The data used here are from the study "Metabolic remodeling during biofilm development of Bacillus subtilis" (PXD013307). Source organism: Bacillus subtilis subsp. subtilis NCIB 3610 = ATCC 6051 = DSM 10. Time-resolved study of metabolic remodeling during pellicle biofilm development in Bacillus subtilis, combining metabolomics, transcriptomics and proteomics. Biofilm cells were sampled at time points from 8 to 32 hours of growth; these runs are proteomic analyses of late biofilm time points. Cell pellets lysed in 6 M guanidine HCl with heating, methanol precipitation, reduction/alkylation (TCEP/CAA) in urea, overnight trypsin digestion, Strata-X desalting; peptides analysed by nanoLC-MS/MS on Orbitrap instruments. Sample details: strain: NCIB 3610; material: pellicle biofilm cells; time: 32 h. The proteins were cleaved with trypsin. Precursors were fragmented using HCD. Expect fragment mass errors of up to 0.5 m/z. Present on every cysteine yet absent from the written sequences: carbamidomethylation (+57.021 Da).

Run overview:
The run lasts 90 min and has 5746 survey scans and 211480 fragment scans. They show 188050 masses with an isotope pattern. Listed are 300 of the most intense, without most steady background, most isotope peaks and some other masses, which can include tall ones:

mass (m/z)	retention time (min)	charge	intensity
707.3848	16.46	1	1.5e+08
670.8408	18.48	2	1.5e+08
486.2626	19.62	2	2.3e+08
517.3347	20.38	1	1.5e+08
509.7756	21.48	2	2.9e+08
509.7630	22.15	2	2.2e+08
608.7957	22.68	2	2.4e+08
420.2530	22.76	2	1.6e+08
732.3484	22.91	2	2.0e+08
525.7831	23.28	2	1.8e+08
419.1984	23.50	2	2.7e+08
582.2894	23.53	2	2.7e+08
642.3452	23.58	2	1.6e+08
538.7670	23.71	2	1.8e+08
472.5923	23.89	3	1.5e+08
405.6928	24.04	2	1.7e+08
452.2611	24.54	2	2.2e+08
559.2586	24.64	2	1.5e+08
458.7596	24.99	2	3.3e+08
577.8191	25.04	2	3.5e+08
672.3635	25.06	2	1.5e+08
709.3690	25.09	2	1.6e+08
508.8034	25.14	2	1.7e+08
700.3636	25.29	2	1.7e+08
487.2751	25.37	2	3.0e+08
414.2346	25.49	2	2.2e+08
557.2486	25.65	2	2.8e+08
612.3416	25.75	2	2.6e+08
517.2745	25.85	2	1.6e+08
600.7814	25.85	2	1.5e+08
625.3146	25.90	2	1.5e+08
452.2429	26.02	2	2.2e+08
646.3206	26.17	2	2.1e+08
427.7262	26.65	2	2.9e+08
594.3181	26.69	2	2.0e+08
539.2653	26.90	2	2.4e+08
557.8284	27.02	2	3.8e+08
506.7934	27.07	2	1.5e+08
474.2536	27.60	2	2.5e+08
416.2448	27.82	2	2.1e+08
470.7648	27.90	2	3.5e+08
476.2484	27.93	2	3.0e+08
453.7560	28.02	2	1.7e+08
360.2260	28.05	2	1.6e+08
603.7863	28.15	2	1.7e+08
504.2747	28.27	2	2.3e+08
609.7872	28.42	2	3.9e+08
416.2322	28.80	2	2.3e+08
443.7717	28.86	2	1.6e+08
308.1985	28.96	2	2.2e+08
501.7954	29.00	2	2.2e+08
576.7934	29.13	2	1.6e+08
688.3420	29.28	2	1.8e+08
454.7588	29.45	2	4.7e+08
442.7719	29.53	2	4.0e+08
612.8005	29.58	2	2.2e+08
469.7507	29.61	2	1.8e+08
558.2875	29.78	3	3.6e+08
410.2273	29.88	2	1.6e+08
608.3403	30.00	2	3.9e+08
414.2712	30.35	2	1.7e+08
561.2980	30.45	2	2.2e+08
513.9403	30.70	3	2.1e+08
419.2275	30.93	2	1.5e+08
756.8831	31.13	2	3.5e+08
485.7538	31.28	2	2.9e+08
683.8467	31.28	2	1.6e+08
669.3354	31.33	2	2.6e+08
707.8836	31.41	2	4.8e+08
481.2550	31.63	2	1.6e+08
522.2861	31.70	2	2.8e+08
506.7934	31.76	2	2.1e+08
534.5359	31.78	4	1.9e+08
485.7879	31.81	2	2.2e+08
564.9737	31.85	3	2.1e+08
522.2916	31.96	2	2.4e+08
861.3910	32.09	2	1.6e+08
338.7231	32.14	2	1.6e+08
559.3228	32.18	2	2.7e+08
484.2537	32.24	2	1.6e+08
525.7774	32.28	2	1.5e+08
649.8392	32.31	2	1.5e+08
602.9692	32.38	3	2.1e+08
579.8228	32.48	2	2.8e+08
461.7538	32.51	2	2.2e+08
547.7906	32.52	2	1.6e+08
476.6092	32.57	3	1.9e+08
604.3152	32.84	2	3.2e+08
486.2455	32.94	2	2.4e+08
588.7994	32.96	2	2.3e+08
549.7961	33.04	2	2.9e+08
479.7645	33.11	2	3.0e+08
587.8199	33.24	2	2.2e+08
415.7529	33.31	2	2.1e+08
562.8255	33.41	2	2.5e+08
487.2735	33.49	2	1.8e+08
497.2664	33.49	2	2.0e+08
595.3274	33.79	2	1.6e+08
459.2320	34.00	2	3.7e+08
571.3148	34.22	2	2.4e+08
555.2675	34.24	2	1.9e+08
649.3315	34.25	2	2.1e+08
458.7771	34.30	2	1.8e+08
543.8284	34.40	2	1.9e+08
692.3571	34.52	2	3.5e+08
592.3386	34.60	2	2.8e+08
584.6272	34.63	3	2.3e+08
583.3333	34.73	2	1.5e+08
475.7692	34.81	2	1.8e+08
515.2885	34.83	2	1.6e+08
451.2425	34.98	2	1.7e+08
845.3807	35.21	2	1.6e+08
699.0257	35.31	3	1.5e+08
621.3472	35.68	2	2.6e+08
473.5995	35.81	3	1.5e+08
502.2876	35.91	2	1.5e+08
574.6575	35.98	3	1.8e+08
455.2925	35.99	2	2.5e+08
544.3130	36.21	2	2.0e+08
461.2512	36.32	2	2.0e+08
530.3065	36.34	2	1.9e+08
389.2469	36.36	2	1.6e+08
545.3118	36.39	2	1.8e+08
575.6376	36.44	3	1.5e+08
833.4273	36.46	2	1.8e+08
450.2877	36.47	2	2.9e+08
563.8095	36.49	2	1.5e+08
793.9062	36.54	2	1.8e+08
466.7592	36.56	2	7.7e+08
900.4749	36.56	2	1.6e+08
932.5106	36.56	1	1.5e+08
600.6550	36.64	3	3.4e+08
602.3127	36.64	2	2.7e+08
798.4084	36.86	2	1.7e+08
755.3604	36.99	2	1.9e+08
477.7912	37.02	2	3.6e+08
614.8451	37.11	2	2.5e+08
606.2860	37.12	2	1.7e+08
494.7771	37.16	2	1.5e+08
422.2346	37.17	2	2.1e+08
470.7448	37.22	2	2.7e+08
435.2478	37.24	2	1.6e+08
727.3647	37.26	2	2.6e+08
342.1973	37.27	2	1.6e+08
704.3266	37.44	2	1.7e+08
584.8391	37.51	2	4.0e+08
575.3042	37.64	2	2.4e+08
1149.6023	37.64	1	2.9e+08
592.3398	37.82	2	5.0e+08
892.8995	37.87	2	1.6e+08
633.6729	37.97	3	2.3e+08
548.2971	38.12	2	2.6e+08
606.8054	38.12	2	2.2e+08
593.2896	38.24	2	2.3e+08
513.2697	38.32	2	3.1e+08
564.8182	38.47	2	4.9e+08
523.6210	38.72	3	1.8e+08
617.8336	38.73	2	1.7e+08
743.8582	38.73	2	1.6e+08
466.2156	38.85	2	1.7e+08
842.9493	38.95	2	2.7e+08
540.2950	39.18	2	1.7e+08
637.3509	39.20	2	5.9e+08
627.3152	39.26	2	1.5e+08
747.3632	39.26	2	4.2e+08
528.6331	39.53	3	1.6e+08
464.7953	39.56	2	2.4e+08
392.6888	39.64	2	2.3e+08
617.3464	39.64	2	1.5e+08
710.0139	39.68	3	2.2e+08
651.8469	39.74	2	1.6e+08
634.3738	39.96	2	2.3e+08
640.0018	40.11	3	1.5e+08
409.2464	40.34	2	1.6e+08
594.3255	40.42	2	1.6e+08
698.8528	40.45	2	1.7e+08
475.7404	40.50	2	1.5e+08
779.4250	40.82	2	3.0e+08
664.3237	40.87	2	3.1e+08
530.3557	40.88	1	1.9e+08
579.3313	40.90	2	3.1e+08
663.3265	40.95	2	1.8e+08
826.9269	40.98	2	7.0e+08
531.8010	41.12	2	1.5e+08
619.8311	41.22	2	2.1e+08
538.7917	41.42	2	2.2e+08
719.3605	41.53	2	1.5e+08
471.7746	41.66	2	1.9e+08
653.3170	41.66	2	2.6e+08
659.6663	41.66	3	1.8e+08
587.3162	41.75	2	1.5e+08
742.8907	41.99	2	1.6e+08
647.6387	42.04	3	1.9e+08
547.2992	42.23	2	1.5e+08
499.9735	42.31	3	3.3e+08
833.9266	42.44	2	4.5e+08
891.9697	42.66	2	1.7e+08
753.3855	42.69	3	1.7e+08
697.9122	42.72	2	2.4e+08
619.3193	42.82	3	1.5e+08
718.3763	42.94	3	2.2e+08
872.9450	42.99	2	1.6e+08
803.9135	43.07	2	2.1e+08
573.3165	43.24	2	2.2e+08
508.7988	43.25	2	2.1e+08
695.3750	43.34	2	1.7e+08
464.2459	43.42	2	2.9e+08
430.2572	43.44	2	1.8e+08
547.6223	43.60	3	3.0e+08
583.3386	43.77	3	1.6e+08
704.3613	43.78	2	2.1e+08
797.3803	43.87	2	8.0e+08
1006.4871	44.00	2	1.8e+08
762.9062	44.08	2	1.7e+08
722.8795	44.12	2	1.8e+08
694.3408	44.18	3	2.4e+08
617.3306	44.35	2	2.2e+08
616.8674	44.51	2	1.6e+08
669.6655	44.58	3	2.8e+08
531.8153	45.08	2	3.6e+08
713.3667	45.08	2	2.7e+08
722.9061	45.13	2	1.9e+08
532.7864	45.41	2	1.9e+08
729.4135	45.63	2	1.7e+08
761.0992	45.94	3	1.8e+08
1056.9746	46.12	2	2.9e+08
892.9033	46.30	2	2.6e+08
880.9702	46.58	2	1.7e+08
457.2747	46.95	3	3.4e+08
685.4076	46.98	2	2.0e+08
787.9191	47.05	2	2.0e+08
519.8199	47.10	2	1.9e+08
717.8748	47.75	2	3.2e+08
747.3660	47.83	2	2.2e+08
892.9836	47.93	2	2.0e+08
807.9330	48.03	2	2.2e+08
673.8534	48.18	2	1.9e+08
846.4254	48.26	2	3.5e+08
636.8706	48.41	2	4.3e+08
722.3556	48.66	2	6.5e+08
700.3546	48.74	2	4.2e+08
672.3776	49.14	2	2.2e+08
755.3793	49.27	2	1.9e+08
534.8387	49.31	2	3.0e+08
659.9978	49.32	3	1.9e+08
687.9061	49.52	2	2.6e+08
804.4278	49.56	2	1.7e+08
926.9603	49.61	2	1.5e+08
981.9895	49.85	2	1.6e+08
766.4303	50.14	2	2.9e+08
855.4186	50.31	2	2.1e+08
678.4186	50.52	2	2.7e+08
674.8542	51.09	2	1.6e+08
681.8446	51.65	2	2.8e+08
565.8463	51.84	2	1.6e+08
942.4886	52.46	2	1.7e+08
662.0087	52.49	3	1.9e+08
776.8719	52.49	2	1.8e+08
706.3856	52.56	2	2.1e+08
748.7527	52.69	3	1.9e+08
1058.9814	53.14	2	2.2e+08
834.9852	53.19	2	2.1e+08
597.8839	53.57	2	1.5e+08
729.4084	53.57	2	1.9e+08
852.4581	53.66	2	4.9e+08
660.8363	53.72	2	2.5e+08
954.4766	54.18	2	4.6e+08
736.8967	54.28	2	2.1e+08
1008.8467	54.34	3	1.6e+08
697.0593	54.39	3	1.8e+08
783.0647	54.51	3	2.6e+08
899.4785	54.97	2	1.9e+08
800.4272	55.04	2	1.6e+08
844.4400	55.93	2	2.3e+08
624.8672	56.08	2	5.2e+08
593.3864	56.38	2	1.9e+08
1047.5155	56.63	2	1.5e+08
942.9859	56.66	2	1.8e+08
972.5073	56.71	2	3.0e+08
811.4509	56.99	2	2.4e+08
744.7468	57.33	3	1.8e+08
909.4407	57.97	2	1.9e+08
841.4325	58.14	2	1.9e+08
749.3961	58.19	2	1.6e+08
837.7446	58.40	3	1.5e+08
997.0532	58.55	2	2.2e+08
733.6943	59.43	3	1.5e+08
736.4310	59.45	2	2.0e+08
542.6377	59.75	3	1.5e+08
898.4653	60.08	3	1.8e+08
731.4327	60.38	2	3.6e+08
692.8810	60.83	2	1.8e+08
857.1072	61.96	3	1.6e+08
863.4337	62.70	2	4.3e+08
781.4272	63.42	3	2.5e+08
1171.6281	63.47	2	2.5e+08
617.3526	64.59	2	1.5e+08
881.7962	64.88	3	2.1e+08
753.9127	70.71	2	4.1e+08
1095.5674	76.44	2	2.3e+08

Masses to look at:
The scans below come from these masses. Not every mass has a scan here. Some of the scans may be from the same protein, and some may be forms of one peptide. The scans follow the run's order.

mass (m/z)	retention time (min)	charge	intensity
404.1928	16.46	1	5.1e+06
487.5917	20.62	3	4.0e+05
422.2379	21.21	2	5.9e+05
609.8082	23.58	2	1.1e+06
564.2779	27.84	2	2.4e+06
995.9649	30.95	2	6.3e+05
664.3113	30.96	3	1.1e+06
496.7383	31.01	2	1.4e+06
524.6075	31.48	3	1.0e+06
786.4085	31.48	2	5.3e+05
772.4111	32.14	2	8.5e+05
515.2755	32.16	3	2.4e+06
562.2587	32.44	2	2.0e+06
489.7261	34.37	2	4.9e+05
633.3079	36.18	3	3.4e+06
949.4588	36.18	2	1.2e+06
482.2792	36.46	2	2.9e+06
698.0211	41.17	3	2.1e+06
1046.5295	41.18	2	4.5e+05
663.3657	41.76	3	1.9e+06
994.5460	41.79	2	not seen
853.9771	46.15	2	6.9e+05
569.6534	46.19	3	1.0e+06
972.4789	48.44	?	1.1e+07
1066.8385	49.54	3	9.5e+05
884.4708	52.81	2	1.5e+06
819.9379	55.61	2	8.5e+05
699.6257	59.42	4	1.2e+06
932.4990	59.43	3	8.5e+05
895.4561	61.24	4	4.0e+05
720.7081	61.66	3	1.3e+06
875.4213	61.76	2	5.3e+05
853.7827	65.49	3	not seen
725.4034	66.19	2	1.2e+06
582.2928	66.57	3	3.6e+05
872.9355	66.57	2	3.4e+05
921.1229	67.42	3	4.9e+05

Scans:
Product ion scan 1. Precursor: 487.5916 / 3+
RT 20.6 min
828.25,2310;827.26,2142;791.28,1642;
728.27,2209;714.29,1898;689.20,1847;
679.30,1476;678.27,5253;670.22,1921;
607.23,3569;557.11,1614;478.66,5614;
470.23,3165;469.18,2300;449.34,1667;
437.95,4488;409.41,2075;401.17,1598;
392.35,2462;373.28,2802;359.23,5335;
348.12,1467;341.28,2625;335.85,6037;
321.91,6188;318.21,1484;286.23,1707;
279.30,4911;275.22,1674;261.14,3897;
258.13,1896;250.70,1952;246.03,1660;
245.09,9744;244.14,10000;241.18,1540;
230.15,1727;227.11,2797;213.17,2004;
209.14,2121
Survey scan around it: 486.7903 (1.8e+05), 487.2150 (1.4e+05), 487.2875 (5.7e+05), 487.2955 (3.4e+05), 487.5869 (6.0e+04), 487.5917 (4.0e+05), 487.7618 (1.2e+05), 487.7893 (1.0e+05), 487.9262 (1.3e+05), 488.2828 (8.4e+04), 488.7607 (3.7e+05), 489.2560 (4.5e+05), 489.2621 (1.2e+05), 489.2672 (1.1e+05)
Leading candidate: AHGPHGLLAGTTGSGK, probability 99%
Interpreted peaks:
335.85 → b7++
678.27 → y8+
279.30 → b6++
607.23 → y7+
392.35 → b8++
209.14 → b2+
250.70 → b5++
670.22 → b7+
449.34 → y5+
791.28 → y9+
557.11 → b6+
679.30 → y8+ isotope
348.12 → y4+

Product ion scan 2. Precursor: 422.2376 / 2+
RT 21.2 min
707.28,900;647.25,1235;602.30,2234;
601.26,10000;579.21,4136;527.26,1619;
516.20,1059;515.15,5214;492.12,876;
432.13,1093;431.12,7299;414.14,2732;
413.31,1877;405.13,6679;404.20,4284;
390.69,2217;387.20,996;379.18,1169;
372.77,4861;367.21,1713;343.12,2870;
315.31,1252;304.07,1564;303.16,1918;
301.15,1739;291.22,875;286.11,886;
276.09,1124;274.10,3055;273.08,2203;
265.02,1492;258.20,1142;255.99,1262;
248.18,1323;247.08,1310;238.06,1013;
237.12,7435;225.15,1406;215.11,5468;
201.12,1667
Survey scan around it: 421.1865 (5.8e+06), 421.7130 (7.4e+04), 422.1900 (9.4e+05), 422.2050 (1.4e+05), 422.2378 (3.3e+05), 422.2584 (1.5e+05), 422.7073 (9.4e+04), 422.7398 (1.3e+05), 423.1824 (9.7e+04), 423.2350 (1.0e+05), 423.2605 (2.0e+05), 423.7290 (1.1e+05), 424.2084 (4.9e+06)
Leading candidate: EIGIQQR, probability 75%
Interpreted peaks:
601.26 → y5+
431.12 → y3+
215.11 → a2+
602.30 → y5+ isotope
303.16 → y2+
301.15 → y5++
527.26 → y4-NH3+
225.15 → b2-H2O+
432.13 → y3+ isotope
286.11 → y2-NH3+

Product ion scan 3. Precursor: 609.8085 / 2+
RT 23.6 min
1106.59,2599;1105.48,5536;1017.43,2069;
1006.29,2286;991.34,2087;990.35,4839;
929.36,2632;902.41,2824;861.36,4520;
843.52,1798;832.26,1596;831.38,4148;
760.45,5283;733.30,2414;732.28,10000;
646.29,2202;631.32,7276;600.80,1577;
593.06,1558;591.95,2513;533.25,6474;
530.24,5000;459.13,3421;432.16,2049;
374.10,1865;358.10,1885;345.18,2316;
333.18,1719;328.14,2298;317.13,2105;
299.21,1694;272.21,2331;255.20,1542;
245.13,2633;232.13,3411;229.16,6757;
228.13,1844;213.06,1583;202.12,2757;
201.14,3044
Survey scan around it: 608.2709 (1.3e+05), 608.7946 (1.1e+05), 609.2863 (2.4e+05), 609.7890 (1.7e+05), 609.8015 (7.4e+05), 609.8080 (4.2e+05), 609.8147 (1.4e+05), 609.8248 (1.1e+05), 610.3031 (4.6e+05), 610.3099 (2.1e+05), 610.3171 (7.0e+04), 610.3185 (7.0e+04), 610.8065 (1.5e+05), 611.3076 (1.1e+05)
Leading candidate: NSDAANITVTGR, probability 99%
Interpreted peaks:
533.25 → y5+
760.45 → y7+
831.38 → y8+
459.13 → b5+
232.13 → y2+
902.41 → y9+
646.29 → y6+
317.13 → b3+
1017.43 → y10+
432.16 → y4+
333.18 → y3+
832.26 → y8+ isotope
600.80 → precursor-H2O++

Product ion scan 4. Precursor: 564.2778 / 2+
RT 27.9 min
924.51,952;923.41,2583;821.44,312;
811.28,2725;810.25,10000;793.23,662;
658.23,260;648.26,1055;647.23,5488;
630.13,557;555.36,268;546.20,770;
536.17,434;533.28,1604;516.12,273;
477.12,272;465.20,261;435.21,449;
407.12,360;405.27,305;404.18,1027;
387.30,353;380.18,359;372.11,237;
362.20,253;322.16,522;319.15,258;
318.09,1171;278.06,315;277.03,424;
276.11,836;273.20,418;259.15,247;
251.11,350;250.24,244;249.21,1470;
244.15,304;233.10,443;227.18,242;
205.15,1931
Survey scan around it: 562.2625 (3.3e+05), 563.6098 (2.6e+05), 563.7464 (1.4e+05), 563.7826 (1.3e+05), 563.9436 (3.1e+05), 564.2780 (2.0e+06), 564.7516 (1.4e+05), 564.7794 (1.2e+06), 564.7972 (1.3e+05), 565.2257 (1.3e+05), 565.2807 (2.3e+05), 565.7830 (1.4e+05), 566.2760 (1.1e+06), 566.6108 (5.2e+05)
Leading candidate: GFIYNEQTR, probability 99%
Interpreted peaks:
810.25 → y6+
647.23 → y5+
811.28 → y6+ isotope
923.41 → y7+
205.15 → b2+
533.28 → y4+
318.09 → b3+
648.26 → y5+ isotope
404.18 → y3+
924.51 → y7+ isotope
276.11 → y2+
793.23 → y6-NH3+
405.27 → y3+ isotope
516.12 → y4-NH3+
555.36 → precursor-H2O++
259.15 → y2-NH3+

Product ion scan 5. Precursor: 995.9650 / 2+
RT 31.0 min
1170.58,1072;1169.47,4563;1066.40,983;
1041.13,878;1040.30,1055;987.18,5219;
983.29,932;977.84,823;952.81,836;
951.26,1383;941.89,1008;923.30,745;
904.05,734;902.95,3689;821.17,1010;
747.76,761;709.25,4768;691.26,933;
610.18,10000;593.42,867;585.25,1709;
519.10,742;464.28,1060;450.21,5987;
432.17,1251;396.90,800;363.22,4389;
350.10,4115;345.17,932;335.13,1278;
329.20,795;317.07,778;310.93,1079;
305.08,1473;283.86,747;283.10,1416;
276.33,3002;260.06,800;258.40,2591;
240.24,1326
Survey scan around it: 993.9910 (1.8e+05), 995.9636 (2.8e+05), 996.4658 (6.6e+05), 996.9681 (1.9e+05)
Leading candidate: SVYFTGNRDEIVCSSEK, probability 99%
Interpreted peaks:
610.18 → y5+
450.21 → y4+
987.18 → precursor-H2O++
709.25 → y6+
1169.47 → b10+
363.22 → y3+
350.10 → b3+
902.95 → y15++
585.25 → b10++
951.26 → y8+
432.17 → y4-H2O+
1170.58 → b10+ isotope
1040.30 → b9+
1066.40 → y9+
691.26 → y6-H2O+ or b12++
345.17 → y3-H2O+
1041.13 → b9+ isotope
747.76 → y13++

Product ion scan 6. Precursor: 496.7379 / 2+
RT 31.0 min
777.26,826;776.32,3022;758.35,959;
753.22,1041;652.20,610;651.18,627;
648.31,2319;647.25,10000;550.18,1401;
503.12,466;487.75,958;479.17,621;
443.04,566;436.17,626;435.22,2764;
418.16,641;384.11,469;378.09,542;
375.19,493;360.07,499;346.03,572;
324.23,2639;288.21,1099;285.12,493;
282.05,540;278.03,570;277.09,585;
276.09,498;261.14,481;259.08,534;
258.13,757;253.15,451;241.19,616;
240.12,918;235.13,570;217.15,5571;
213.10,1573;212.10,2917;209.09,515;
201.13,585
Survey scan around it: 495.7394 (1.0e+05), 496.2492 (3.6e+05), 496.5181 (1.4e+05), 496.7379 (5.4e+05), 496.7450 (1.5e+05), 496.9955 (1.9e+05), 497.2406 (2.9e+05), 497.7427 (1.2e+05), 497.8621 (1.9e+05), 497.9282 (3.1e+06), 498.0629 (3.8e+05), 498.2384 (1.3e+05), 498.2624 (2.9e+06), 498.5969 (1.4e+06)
Leading candidate: SEEPDFIR, probability 99%
Interpreted peaks:
647.25 → y5+
217.15 → b2+
776.32 → y6+
435.22 → y3+
324.23 → y5++
648.31 → y5+ isotope
550.18 → y4+
288.21 → y2+
758.35 → y6-H2O+
487.75 → precursor-H2O++
777.26 → y6+ isotope
418.16 → y3-NH3+
436.17 → y3+ isotope
346.03 → b3+
443.04 → b4+

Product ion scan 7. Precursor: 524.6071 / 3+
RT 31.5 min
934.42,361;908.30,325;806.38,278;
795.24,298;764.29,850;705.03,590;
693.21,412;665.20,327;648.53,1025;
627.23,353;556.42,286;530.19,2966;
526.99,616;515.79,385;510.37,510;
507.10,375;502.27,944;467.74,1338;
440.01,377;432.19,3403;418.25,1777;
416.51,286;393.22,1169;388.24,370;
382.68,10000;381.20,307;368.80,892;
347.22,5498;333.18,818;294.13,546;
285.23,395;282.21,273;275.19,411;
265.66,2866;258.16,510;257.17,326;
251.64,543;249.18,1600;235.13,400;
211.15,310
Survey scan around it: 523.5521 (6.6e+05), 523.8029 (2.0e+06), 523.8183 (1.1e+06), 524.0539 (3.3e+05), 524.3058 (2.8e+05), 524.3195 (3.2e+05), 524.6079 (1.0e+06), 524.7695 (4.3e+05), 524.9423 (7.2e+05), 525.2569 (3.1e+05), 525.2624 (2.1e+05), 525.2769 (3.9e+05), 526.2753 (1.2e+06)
Leading candidate: YINEHEGDILIQK, probability 90%
Interpreted peaks:
249.18 → a2+
648.53 → y11++
502.27 → b4-H2O+
526.99 → y9++
258.16 → y2-NH3+
275.19 → y2+
388.24 → y3+
257.17 → y2-H2O+

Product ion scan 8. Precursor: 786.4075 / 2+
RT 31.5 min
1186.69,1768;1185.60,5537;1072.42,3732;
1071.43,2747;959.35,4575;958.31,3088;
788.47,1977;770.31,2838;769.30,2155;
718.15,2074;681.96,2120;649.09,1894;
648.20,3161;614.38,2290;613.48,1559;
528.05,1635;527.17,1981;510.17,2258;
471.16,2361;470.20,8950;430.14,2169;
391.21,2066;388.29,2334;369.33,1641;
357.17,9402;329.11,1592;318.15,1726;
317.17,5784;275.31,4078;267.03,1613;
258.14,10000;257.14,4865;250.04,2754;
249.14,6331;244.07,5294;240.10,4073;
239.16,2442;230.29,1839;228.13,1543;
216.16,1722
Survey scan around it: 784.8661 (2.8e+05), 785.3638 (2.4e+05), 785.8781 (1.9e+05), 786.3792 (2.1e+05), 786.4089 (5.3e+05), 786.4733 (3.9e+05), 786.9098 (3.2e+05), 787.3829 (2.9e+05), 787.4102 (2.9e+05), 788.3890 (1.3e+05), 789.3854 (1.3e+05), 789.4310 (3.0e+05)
Same neutral mass as scan 7, in a different charge state and at about the same time. Recurring here: that scan's y2+, y3+ and y11++.
Leading candidate: YINEHEGDILIQK, probability 99%
Interpreted peaks:
258.14 → y2-NH3+
249.14 → a2+
257.14 → y2-H2O+
275.31 → y2+
648.20 → y11++
958.31 → b8+
1071.43 → b9+
388.29 → y3+
614.38 → y5+
769.30 → b6-NH3+
391.21 → b3+

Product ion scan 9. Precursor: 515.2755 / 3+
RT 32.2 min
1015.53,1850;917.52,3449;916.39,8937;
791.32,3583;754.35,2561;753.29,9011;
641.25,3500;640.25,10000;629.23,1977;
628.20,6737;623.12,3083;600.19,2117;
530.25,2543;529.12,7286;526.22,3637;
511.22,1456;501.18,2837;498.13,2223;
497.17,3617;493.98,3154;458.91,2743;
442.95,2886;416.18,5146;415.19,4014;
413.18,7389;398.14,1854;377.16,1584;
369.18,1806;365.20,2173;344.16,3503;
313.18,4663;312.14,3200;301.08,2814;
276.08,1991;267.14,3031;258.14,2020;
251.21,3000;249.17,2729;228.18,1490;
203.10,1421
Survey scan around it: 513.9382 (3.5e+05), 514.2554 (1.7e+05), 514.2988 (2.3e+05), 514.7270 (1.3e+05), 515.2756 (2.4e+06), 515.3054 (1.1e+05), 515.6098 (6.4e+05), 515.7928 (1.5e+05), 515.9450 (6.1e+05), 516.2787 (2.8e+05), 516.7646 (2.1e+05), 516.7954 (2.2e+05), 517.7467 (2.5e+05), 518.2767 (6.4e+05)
Leading candidate: GKDDIVYLNLHEK, probability 99%
Interpreted peaks:
640.25 → y5+
753.29 → y6+
916.39 → y7+
413.18 → y3+
529.12 → b5+
628.20 → b6+
416.18 → b4+
415.19 → y10+++
526.22 → y4+
791.32 → b7+
641.25 → y5+ isotope
917.52 → y7+ isotope
301.08 → b3+
458.91 → y7++
754.35 → y6+ isotope
530.25 → b5+ isotope
258.14 → y2-H2O+
276.08 → y2+
629.23 → b6+ isotope
398.14 → b4-H2O+
1015.53 → y8+
377.16 → y6++
511.22 → b5-H2O+

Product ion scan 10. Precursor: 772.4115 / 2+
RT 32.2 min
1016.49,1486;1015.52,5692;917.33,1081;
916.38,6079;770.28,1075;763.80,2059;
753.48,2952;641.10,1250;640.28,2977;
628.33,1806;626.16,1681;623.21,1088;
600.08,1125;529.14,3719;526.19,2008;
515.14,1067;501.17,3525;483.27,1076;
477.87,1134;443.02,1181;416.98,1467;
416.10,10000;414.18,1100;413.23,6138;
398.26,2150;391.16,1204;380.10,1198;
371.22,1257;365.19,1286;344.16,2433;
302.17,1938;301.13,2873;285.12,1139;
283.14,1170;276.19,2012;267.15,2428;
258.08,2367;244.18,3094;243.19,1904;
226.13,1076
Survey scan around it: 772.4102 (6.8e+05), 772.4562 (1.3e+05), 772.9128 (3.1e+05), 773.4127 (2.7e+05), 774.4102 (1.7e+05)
The same neutral mass as scan 9, in a different charge state and at about the same time. The peaks in common include scan 9's b6+, y2+, y3+, y4+, y5+, y6+, y7+ and y8+.
Leading candidate: GKDDIVYLNLHEK, probability 99%
Interpreted peaks:
416.10 → b4+
413.23 → y3+
916.38 → y7+
1015.52 → y8+
529.14 → b5+
640.28 → y5+
753.48 → y6+
301.13 → b3+
258.08 → y2-H2O+
276.19 → y2+
526.19 → y4+
628.33 → b6+
1016.49 → y8+ isotope
416.98 → b4+ isotope
641.10 → y5+ isotope
283.14 → b3-H2O+
414.18 → y3+ isotope
917.33 → y7+ isotope

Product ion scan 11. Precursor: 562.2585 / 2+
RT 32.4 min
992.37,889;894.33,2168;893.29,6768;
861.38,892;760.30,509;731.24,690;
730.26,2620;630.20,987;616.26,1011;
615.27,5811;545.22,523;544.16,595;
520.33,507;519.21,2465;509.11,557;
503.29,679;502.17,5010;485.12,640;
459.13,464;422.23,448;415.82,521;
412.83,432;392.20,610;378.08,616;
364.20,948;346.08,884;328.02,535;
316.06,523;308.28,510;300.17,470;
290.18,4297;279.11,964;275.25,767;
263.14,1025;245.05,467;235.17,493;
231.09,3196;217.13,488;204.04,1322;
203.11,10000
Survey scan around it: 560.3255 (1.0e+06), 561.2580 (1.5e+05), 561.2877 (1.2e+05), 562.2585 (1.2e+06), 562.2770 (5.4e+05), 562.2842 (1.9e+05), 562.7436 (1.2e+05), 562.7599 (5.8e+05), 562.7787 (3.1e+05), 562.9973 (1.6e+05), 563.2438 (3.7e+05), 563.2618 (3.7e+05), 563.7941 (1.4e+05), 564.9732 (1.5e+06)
Leading candidate: MVYDLPDDR, probability 99%
Interpreted peaks:
203.11 → a2+
893.29 → y7+
615.27 → y5+
502.17 → y4+
290.18 → y2+
231.09 → b2+
730.26 → y6+
894.33 → y7+ isotope
616.26 → y5+ isotope
992.37 → y8+
731.24 → y6+ isotope
503.29 → y4+ isotope
485.12 → y4-NH3+
509.11 → b4+
308.28 → y5++

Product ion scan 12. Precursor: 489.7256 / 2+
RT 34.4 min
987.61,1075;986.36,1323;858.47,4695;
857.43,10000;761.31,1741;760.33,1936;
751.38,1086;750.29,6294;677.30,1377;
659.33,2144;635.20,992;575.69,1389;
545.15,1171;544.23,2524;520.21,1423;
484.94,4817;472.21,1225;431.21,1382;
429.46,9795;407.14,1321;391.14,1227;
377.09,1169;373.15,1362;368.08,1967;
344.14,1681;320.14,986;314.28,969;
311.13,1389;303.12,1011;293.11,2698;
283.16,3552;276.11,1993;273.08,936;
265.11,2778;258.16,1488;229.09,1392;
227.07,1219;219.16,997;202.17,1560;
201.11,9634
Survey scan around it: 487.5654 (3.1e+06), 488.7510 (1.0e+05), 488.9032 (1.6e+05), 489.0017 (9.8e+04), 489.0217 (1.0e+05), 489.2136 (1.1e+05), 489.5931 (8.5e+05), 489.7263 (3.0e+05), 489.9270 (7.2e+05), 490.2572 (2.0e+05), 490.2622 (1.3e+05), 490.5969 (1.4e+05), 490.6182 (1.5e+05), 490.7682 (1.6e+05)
Leading candidate: DIDDLMEK, probability 90%
Interpreted peaks:
201.11 → a2+
750.29 → y6+
544.23 → a5+
276.11 → y2+
344.14 → b3+
258.16 → y2-H2O+
520.21 → y4+
229.09 → b2+
407.14 → y3+
751.38 → y6+ isotope
635.20 → y5+

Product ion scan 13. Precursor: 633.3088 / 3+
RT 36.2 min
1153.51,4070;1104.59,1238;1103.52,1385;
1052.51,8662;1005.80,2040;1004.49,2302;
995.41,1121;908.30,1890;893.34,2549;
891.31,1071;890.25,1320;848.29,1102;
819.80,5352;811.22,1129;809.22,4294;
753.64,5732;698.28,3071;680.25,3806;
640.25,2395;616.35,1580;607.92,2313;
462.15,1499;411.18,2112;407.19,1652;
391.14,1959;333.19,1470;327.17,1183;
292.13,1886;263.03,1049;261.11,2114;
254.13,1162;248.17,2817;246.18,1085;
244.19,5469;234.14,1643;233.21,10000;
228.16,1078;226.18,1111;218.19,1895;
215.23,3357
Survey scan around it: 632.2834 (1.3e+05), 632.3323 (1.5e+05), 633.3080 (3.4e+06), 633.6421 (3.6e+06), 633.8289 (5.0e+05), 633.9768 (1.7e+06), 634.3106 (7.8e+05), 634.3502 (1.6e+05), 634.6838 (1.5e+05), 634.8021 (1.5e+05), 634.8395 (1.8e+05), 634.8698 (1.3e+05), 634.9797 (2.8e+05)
Leading candidate: LFDQYQVNHINDYTK, probability 99%
Interpreted peaks:
233.21 → a2+
819.80 → y13++
698.28 → y11++
248.17 → y2+
893.34 → y14++
640.25 → y5+
1004.49 → y8+
261.11 → b2+
411.18 → y3+
616.35 → y10++
1103.52 → y9+

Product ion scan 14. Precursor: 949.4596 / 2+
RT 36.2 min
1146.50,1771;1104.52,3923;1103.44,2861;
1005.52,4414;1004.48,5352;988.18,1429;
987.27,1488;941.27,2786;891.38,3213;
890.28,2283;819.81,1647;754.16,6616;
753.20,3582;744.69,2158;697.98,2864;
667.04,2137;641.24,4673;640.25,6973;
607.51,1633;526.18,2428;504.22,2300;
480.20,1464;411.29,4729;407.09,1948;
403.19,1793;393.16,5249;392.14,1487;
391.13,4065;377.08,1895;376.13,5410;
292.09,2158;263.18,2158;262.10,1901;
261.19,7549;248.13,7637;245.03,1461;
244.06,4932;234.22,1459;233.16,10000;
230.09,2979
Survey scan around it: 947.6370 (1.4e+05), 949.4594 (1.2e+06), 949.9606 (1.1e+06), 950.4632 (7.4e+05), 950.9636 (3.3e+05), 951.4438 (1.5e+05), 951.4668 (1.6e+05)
The same neutral mass as scan 13, in a different charge state and at about the same time. Recurring here: scan 13's b2+, y2+, y3+, y5+, y8+, y9+, y11++ and y13++.
Leading candidate: LFDQYQVNHINDYTK, probability 99%
Interpreted peaks:
233.16 → a2+
248.13 → y2+
261.19 → b2+
640.25 → y5+
376.13 → b3+
1004.48 → y8+
393.16 → y3-H2O+
411.29 → y3+
753.20 → y6+
230.09 → y2-H2O+
697.98 → y11++
1103.44 → y9+
526.18 → y4+
504.22 → b4+
890.28 → y7+
377.08 → b3+ isotope
819.81 → y13++

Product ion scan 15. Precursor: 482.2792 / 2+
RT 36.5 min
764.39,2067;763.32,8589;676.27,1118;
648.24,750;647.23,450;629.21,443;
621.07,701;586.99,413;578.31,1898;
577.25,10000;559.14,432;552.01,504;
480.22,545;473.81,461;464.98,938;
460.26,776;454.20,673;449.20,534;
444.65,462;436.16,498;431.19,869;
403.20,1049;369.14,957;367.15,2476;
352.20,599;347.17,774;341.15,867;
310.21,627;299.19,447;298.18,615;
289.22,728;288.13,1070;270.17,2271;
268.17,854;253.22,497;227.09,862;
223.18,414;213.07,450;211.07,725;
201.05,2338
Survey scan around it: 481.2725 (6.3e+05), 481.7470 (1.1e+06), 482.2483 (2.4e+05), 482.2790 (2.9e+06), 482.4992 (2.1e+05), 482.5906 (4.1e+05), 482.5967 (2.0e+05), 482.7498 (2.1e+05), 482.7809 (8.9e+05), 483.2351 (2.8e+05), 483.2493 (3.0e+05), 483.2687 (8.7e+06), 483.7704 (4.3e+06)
Leading candidate: SLSVPIGYK, probability 99%
Interpreted peaks:
577.25 → y5+
763.32 → y7+
367.15 → y3+
201.05 → b2+
270.17 → b3-H2O+
764.39 → y7+ isotope
578.31 → y5+ isotope
676.27 → y6+
288.13 → b3+
369.14 → b4-H2O+
310.21 → y2+
480.22 → y4+

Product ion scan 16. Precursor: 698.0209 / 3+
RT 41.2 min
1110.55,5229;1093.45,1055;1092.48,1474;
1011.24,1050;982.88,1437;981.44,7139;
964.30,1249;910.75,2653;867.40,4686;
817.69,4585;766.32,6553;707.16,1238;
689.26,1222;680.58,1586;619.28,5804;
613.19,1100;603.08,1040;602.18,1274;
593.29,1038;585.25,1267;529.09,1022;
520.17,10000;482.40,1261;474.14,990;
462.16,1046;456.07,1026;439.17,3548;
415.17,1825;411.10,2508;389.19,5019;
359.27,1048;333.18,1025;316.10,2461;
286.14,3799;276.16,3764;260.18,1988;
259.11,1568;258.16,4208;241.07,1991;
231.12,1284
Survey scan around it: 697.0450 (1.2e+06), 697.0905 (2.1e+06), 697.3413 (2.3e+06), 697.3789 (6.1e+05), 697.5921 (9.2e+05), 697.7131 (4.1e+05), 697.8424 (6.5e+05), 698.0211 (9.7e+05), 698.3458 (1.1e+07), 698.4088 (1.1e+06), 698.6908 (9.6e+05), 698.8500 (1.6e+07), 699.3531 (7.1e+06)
Leading candidate: AGGSWSVRPESGTIFLNGEK, probability 90%
Interpreted peaks:
817.69 → y15++
276.16 → y2+
910.75 → y16++
316.10 → y3-NH3+
982.88 → y18++
707.16 → y6+
1011.24 → y19++
333.18 → y3+

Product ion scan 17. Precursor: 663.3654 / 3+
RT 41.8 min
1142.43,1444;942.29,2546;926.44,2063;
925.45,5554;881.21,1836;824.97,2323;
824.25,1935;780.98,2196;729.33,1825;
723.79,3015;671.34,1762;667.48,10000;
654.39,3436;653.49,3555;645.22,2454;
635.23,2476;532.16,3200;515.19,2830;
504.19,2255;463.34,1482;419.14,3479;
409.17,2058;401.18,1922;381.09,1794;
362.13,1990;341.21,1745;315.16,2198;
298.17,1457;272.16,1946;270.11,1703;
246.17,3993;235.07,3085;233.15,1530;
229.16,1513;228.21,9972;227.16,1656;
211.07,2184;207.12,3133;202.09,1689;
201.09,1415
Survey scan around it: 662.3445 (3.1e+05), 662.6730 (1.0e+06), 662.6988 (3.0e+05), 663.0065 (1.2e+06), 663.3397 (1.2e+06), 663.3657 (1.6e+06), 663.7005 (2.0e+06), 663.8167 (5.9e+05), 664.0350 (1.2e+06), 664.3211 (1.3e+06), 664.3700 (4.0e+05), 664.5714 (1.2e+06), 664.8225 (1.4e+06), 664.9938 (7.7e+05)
Leading candidate: LNLSNLPSSHPVTIGPDVK, probability 99%
Interpreted peaks:
667.48 → y13++
228.21 → b2+ or y2-H2O+
925.45 → y9+
246.17 → y2+
532.16 → b10++ or y10++
723.79 → y14++
515.19 → y5+
780.98 → y15++
211.07 → b2-NH3+
824.25 → y16++
881.21 → y17++
729.33 → y7+
341.21 → b3+
463.34 → y9++

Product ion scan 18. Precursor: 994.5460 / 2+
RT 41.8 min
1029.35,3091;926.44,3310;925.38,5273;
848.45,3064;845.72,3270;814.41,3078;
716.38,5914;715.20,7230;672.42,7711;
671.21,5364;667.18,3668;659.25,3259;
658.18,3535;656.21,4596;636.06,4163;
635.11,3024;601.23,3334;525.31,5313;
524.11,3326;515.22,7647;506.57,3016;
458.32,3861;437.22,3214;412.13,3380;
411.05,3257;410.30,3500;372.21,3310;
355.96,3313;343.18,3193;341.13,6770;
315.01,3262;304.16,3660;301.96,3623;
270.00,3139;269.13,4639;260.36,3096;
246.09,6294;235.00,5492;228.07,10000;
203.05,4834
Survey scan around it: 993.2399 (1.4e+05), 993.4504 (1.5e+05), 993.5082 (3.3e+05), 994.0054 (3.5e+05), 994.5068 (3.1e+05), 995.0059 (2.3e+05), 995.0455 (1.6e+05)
The same neutral mass as scan 17, in a different charge state and at about the same time. The peaks in common include scan 17's b3+, y2+, y5+ and y9+.
Leading candidate: LNLSNLPSSHPVTIGPDVK, probability 99%
Interpreted peaks:
228.07 → b2+
515.22 → y5+
341.13 → b3+
246.09 → y2+
925.38 → y9+
458.32 → y4+

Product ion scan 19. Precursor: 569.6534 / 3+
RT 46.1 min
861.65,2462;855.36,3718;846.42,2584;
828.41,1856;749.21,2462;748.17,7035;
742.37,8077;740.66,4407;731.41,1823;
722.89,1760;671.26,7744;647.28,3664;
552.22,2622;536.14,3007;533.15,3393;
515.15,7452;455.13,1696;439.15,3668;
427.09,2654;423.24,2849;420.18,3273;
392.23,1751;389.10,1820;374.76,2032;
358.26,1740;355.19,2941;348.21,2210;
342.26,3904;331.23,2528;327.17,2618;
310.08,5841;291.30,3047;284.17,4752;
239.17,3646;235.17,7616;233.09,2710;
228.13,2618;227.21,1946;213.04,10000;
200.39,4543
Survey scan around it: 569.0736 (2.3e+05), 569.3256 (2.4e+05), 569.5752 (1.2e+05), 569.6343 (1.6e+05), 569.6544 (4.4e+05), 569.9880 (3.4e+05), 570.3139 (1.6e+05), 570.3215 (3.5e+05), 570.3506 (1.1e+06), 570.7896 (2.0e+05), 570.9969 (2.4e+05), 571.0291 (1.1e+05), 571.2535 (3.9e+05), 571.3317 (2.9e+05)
Leading candidate: NIPHLLGTITNIEGSK, probability 90%
Interpreted peaks:
748.17 → y7+
740.66 → y14++
647.28 → y6+
533.15 → y5+
420.18 → y4+
291.30 → y3+
228.13 → b2+
846.42 → b8+
749.21 → y7+ isotope
861.65 → y8+
374.76 → y7++
828.41 → b8-H2O+
731.41 → y7-NH3+ or y14-H2O++

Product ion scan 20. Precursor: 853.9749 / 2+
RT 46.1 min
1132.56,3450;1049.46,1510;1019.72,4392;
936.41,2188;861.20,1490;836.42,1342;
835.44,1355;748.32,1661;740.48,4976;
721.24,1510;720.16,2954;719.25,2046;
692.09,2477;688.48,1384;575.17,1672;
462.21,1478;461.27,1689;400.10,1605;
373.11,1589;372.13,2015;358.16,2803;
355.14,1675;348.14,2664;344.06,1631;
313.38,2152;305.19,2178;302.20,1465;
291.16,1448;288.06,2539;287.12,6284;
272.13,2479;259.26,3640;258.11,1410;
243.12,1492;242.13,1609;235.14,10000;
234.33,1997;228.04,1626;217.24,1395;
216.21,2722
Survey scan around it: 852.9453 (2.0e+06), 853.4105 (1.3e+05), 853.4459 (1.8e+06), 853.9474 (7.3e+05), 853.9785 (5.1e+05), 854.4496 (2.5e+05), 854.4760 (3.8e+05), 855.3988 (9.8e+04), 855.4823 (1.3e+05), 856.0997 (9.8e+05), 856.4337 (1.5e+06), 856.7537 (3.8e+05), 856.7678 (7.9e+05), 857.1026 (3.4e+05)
Same neutral mass as scan 19, in a different charge state and at about the same time. Shared peaks include scan 19's b2+, y3+, y7+, y8+ and y14++.
Leading candidate: NIPHLLGTITNIEGSK, probability 99%
Interpreted peaks:
740.48 → y14++
1019.72 → y10+
1132.56 → y11+
692.09 → y13++
234.33 → y2+
575.17 → b5+
748.32 → y7+
228.04 → b2+
861.20 → y8+
291.16 → y3+
688.48 → b6+

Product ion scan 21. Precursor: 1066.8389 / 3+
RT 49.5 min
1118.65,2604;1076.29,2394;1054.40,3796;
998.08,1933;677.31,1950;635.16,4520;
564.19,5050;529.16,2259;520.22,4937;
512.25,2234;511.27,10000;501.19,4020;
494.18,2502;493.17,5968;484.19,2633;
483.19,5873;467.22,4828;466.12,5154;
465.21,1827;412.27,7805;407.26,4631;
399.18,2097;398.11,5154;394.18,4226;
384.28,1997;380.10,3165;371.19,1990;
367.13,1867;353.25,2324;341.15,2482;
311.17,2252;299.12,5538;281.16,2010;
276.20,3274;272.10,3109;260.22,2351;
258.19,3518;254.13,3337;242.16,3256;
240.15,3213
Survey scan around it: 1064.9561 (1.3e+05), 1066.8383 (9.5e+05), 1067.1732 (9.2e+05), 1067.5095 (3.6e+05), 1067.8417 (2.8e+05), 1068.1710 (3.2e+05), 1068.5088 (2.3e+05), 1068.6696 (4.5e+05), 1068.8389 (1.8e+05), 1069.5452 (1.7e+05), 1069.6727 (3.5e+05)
Relative to scan 12, the neutral mass is about 2220.06 Da heavier. Shared peaks include scan 12's y2+, y3+, y4+ and y5+.
Leading candidate: LGTGTVPSSYEINMSGGDLANRDIDDLMEK, probability 90%
Interpreted peaks:
511.27 → b6-H2O+
520.22 → y4+
407.26 → y3+
635.16 → y5+
1054.40 → y19++
254.13 → b3-H2O+
276.20 → y2+
272.10 → b3+
1118.65 → y20++
529.16 → b6+
311.17 → b4-H2O+
512.25 → b6-H2O+ isotope

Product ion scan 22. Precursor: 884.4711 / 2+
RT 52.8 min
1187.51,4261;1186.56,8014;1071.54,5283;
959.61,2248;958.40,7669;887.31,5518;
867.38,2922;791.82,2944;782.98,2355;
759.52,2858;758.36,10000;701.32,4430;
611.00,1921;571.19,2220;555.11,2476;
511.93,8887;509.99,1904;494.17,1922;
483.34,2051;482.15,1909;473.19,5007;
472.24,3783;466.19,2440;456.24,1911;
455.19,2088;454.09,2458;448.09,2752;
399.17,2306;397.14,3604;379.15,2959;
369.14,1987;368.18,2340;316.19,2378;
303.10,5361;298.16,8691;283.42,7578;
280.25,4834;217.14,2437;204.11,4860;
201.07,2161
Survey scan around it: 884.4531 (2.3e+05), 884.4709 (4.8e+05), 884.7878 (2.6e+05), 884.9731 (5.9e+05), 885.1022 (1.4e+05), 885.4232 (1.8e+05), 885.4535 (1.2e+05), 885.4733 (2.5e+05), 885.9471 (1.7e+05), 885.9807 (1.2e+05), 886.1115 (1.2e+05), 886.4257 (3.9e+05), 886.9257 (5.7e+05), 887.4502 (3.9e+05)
Leading candidate: NAPVTVDLAEGPMGLVGK, probability 99%
Interpreted peaks:
758.36 → y8+
1186.56 → y12+
958.40 → y10+
887.31 → y9+
303.10 → y3+
1071.54 → y11+
473.19 → y5+
204.11 → y2+
701.32 → y7+
1187.51 → y12+ isotope
791.82 → y16++
759.52 → y8+ isotope
466.19 → b5-NH3+
782.98 → y16-H2O++
399.17 → y4-NH3+
483.34 → b5+

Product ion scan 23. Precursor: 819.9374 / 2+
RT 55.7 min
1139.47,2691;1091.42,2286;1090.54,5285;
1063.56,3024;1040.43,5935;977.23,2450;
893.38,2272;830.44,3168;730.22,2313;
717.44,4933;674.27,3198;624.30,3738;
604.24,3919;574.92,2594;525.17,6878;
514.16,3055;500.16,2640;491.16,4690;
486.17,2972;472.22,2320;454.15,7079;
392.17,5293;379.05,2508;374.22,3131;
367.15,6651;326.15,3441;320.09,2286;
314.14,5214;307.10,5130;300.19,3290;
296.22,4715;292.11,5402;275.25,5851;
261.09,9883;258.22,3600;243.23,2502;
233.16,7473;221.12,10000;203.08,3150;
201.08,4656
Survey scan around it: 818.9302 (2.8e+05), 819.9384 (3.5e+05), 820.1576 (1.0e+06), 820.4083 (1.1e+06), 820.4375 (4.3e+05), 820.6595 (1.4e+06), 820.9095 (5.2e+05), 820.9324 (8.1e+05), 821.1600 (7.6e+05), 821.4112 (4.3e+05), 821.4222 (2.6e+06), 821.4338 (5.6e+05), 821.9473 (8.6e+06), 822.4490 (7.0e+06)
Leading candidate: SLLWVFYQNNVQK, probability 99%
Interpreted peaks:
1040.43 → y8+
275.25 → y2+
314.14 → b3+
296.22 → b3-H2O+
201.08 → b2+
374.22 → y3+
1139.47 → y9+
500.16 → b4+
472.22 → a4+
730.22 → y6+
893.38 → y7+

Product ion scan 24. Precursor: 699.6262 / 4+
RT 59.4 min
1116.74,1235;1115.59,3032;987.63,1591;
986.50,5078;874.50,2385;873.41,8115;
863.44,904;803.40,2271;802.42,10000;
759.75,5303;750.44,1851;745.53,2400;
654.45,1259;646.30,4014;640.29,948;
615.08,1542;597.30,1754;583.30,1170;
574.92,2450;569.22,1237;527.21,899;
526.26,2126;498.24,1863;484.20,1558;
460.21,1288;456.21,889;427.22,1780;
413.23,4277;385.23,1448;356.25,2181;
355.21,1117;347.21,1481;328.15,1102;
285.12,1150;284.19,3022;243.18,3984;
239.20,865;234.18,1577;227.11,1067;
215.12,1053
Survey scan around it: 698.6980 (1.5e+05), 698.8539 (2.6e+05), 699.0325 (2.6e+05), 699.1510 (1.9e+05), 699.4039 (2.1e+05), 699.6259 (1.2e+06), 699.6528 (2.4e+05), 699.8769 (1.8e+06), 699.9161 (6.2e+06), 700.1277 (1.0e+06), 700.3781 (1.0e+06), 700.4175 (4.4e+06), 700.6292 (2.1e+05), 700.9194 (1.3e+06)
Leading candidate: TLNHQVGITNSIPETVSFLELFHAK, probability 90%
Interpreted peaks:
759.75 → y13++
986.50 → y8-H2O+
646.30 → y11++
750.44 → b7+
597.30 → y5-H2O+
987.63 → y8-H2O+ isotope
484.20 → y4-H2O+
347.21 → b6++
583.30 → b11++
355.21 → y3+
215.12 → b2+
640.29 → b12++
863.44 → b8+

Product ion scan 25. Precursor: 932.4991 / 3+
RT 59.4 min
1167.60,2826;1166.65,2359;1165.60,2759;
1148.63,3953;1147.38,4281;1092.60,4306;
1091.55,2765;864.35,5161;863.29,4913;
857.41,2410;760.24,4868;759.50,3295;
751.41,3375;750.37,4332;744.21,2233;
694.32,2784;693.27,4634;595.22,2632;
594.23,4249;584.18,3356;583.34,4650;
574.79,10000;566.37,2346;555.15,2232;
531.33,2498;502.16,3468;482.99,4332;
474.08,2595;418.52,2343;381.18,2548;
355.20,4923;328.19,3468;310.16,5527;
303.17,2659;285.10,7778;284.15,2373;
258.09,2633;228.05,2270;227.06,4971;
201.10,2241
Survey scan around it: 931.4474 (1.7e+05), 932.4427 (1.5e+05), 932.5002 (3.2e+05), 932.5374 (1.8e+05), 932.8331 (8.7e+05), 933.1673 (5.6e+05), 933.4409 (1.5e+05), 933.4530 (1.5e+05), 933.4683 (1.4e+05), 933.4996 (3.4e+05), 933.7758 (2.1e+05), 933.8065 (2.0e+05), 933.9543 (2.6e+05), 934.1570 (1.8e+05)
The same neutral mass as scan 24, in a different charge state and at about the same time. Shared peaks include scan 24's b7+, b8+, b11++, y3+ and y13++.
Leading candidate: TLNHQVGITNSIPETVSFLELFHAK, probability 99%
Interpreted peaks:
355.20 → y3+
863.29 → b8+
583.34 → b11++
693.27 → b6+
482.99 → b9++
750.37 → b7+
1147.38 → b21++
594.23 → b5+
502.16 → y4+
759.50 → y13++
1091.55 → y9+
1165.60 → b11+ or y21++
857.41 → y7+
201.10 → y2-NH3+

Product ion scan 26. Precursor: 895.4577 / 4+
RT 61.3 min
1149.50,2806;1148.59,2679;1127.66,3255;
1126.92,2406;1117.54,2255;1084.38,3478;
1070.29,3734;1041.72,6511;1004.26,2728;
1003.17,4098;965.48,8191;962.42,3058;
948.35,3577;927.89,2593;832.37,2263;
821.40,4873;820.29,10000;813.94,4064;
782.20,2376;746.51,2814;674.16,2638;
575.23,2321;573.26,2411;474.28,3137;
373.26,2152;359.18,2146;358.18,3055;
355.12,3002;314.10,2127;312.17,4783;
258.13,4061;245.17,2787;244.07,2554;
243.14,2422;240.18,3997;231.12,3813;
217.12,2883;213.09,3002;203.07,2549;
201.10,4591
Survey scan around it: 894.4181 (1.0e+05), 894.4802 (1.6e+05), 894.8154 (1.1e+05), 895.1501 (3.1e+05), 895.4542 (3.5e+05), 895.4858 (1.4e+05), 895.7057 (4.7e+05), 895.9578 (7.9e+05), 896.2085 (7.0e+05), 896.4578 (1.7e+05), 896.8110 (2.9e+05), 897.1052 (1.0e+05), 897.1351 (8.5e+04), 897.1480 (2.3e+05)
Leading candidate: VTEQDLLEIVHYAQFETALTETVKPSTEMQK, probability 90%
Interpreted peaks:
820.29 → y7+
965.48 → y25+++
821.40 → y7+ isotope
312.17 → b3-H2O+
201.10 → b2+
1003.17 → y26+++
813.94 → y21+++
1070.29 → y19++
948.35 → y8+
746.51 → y13++
1148.59 → y10+
573.26 → b5+
1126.92 → y29+++
782.20 → y14++ or b7-NH3+
575.23 → y10++
832.37 → y15++

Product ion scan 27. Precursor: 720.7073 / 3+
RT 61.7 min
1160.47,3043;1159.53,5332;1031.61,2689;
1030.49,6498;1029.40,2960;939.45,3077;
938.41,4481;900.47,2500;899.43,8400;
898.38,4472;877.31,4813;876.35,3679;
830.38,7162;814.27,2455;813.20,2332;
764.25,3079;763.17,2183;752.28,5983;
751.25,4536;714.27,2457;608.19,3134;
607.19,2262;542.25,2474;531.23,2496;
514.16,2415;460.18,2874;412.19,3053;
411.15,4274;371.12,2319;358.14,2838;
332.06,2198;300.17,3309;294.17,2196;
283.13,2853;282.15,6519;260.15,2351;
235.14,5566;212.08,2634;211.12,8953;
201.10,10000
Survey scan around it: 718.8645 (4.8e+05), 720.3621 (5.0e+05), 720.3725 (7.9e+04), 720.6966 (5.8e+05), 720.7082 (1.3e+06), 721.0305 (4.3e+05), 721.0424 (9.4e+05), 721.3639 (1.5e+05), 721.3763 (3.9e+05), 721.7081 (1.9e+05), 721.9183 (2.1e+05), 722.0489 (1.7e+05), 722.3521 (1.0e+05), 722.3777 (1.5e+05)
Leading candidate: AEVAMPHLFLISDEFAELK, probability 90%
Interpreted peaks:
201.10 → b2+
830.38 → y14++
282.15 → b3-H2O+
938.41 → y8+
300.17 → b3+
939.45 → y8+ isotope
460.18 → y4+
260.15 → y2+
371.12 → b4+
607.19 → y5+

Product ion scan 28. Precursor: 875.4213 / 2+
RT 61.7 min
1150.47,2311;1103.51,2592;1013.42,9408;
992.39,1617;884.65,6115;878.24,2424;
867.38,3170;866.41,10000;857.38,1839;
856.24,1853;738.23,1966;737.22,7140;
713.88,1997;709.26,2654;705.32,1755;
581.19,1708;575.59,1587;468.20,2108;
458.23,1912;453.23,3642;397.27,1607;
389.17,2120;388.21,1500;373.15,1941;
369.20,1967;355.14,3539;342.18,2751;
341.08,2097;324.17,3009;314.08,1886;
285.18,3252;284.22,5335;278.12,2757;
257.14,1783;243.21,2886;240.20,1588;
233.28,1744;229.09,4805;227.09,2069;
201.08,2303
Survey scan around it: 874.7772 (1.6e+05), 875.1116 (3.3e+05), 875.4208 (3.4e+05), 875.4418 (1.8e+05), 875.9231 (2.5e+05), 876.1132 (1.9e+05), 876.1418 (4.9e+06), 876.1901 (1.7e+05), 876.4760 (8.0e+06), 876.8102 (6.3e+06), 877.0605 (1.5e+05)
Leading candidate: [Gln->pyro-Glu]-QVLEFHFPSFEQMK, probability 90%
Interpreted peaks:
1013.42 → y8+
737.22 → b6+
453.23 → b4+
324.17 → b3+
278.12 → y2+
709.26 → a6+
1150.47 → y9+
389.17 → y3-NH3+
713.88 → y11++
738.23 → b6+ isotope
388.21 → y3-H2O+

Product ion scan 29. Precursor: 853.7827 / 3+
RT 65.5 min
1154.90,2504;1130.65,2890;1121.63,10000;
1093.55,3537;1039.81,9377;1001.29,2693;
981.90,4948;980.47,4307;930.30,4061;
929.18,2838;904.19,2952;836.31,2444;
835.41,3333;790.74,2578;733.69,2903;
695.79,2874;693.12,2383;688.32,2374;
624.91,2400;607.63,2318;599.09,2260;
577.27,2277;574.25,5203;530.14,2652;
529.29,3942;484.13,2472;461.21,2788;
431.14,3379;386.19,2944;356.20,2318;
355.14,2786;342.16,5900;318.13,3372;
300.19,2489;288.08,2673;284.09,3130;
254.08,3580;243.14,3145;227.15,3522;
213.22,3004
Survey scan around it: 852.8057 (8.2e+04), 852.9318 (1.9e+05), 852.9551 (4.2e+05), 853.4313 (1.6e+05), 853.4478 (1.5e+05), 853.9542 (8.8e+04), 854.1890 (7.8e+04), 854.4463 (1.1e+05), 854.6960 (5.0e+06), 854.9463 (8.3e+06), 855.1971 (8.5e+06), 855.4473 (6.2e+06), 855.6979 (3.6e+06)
Leading candidate: GFIYNEQTRDQLLSSLYELIR picked at isotope +1, probability 70%; GFIYN[Deamidated]EQTRDQLLSSLYELIR, probability 10%
The extra dalton could be deamidation or an isotope peak.
Interpreted peaks (best match):
1039.81 → y17++
980.47 → y8+
1093.55 → y9+
318.13 → b3+
733.69 → b12++
288.08 → y2+
300.19 → b3-H2O+
693.12 → y5+
577.27 → b5-H2O+

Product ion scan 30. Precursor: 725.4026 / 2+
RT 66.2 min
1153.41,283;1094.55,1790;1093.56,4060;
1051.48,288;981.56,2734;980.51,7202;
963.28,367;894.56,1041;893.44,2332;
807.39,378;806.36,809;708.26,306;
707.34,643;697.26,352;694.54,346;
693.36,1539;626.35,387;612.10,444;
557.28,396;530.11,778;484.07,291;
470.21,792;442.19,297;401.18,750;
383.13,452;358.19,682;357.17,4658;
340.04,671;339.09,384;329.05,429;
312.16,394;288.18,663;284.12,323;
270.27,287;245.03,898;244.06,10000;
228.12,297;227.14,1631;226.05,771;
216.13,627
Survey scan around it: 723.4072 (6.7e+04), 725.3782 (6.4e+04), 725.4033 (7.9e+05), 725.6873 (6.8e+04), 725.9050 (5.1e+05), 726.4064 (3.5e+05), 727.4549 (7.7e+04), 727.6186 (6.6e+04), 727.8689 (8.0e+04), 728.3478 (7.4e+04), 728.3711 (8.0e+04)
Leading candidate: DQLLSSLYELIR, probability 99%
Interpreted peaks:
244.06 → b2+
980.51 → y8+
357.17 → b3+
1093.56 → y9+
981.56 → y8+ isotope
893.44 → y7+
1094.55 → y9+ isotope
227.14 → b2-NH3+
693.36 → y5+
894.56 → y7+ isotope
806.36 → y6+
470.21 → b4+
226.05 → b2-H2O+
401.18 → y3+
358.19 → b3+ isotope
340.04 → b3-NH3+
288.18 → y2+
216.13 → a2+
329.05 → a3+
557.28 → b5+
626.35 → b6-H2O+
339.09 → b3-H2O+
807.39 → y6+ isotope
694.54 → y5+ isotope
442.19 → a4+

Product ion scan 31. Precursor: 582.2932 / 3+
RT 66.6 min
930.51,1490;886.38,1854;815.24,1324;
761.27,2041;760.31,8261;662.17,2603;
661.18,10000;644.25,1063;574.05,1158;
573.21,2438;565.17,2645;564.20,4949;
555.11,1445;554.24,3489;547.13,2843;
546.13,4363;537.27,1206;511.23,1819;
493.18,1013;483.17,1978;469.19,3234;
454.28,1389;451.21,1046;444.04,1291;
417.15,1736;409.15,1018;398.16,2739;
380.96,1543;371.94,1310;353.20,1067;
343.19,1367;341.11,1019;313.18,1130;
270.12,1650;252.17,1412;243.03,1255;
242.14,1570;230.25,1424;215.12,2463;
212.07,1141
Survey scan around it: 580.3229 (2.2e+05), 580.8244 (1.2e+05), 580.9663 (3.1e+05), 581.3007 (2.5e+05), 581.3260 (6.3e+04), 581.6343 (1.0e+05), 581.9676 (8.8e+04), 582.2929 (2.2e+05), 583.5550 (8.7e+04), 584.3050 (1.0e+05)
Leading candidate: DVQTEIEAVVDEIER, probability 99%
Interpreted peaks:
661.18 → y5+
760.31 → y6+
546.13 → y4+
662.17 → y5+ isotope
215.12 → b2+
573.21 → b5+
761.27 → y6+ isotope
886.38 → b8+
417.15 → y3+
930.51 → y8+
343.19 → b3+
815.24 → b7+ or y14++
444.04 → b4+ or b8++
574.05 → b5+ isotope
644.25 → y5-NH3+
493.18 → b9++

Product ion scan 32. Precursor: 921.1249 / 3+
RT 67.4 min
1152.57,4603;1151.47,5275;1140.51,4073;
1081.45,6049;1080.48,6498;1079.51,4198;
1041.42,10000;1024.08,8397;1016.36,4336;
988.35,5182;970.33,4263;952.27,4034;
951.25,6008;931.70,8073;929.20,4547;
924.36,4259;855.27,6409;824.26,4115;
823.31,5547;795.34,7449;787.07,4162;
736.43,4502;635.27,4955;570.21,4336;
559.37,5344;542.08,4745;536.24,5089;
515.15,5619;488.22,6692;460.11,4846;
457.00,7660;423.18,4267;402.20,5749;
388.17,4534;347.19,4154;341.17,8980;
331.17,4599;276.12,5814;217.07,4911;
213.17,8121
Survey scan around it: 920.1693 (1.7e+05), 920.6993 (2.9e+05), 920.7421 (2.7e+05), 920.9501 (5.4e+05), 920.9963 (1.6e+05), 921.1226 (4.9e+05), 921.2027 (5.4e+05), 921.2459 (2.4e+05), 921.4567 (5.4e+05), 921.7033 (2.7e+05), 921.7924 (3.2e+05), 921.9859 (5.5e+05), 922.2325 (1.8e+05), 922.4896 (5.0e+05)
Leading candidate: TNADIYLNPQDFAFAEQSTFSLLR, probability 90%
Interpreted peaks:
488.22 → y4+
1080.48 → y9+
402.20 → b4+
515.15 → b5+
823.31 → y7+
1151.47 → y10+
635.27 → y5+
1152.57 → y10+ isotope
929.20 → y16++
736.43 → y6+
970.33 → b17++

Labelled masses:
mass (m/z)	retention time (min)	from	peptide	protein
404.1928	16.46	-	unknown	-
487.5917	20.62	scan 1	AHGPHGLLAGTTGSGK	yukB
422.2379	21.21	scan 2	EIGIQQR (uncertain)	yukB, if the peptide is right
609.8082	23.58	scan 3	NSDAANITVTGR	yukB
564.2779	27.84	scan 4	GFIYNEQTR	yukB
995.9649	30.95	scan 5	SVYFTGNRDEIVCSSEK	yukB
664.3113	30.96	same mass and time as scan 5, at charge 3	SVYFTGNRDEIVCSSEK	yukB
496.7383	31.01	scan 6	SEEPDFIR	yukB
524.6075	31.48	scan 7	YINEHEGDILIQK	yukB
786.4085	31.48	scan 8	YINEHEGDILIQK	yukB
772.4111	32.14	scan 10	GKDDIVYLNLHEK	yukB
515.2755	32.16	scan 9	GKDDIVYLNLHEK	yukB
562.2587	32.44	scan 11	MVYDLPDDR	yukB
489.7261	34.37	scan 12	DIDDLMEK	yukB
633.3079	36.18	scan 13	LFDQYQVNHINDYTK	yukB
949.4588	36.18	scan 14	LFDQYQVNHINDYTK	yukB
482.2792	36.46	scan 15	SLSVPIGYK	yukB
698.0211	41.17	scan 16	AGGSWSVRPESGTIFLNGEK	yukB
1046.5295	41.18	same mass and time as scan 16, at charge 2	AGGSWSVRPESGTIFLNGEK	yukB
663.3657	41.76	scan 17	LNLSNLPSSHPVTIGPDVK	yukB
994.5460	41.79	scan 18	LNLSNLPSSHPVTIGPDVK	yukB
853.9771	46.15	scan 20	NIPHLLGTITNIEGSK	yukB
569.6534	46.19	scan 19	NIPHLLGTITNIEGSK	yukB
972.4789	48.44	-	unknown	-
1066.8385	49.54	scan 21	LGTGTVPSSYEINMSGGDLANRDIDDLMEK	yukB
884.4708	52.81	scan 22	NAPVTVDLAEGPMGLVGK	yukB
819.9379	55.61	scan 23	SLLWVFYQNNVQK	yukB
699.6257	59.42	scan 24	TLNHQVGITNSIPETVSFLELFHAK	yukB
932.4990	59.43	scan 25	TLNHQVGITNSIPETVSFLELFHAK	yukB
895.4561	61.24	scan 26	VTEQDLLEIVHYAQFETALTETVKPSTEMQK	yukB
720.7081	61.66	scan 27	AEVAMPHLFLISDEFAELK	yukB
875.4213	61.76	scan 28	[Gln->pyro-Glu]-QVLEFHFPSFEQMK	yukB
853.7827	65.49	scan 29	GFIYNEQTRDQLLSSLYELIR picked at isotope +1 (uncertain)	yukB, if the peptide is right
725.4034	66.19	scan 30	DQLLSSLYELIR	yukB
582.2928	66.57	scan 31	DVQTEIEAVVDEIER	yukB
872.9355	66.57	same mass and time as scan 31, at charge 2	DVQTEIEAVVDEIER	yukB
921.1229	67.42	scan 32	TNADIYLNPQDFAFAEQSTFSLLR	yukB

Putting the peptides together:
- Scans 1, 3, 4, 5, 6, 7, 8, 9, 10, 11, 12, 13, 14, 15, 16, 17, 18, 19, 20, 21, 22, 23, 24, 25, 26, 27, 28, 30, 31 and 32: 24 peptides of ESX secretion system protein YukB (yukB, C0SPA7). These scans cover residues 2-33, 98-158, 180-210, 221-229, 329-342, 367-396, 409-426, 482-502, 569-581, 608-632, 651-688, 726-741, 761-775, 782-808, 863-874 and 931-945 of its 1495 residues. Scans 2 and 29 may belong here too.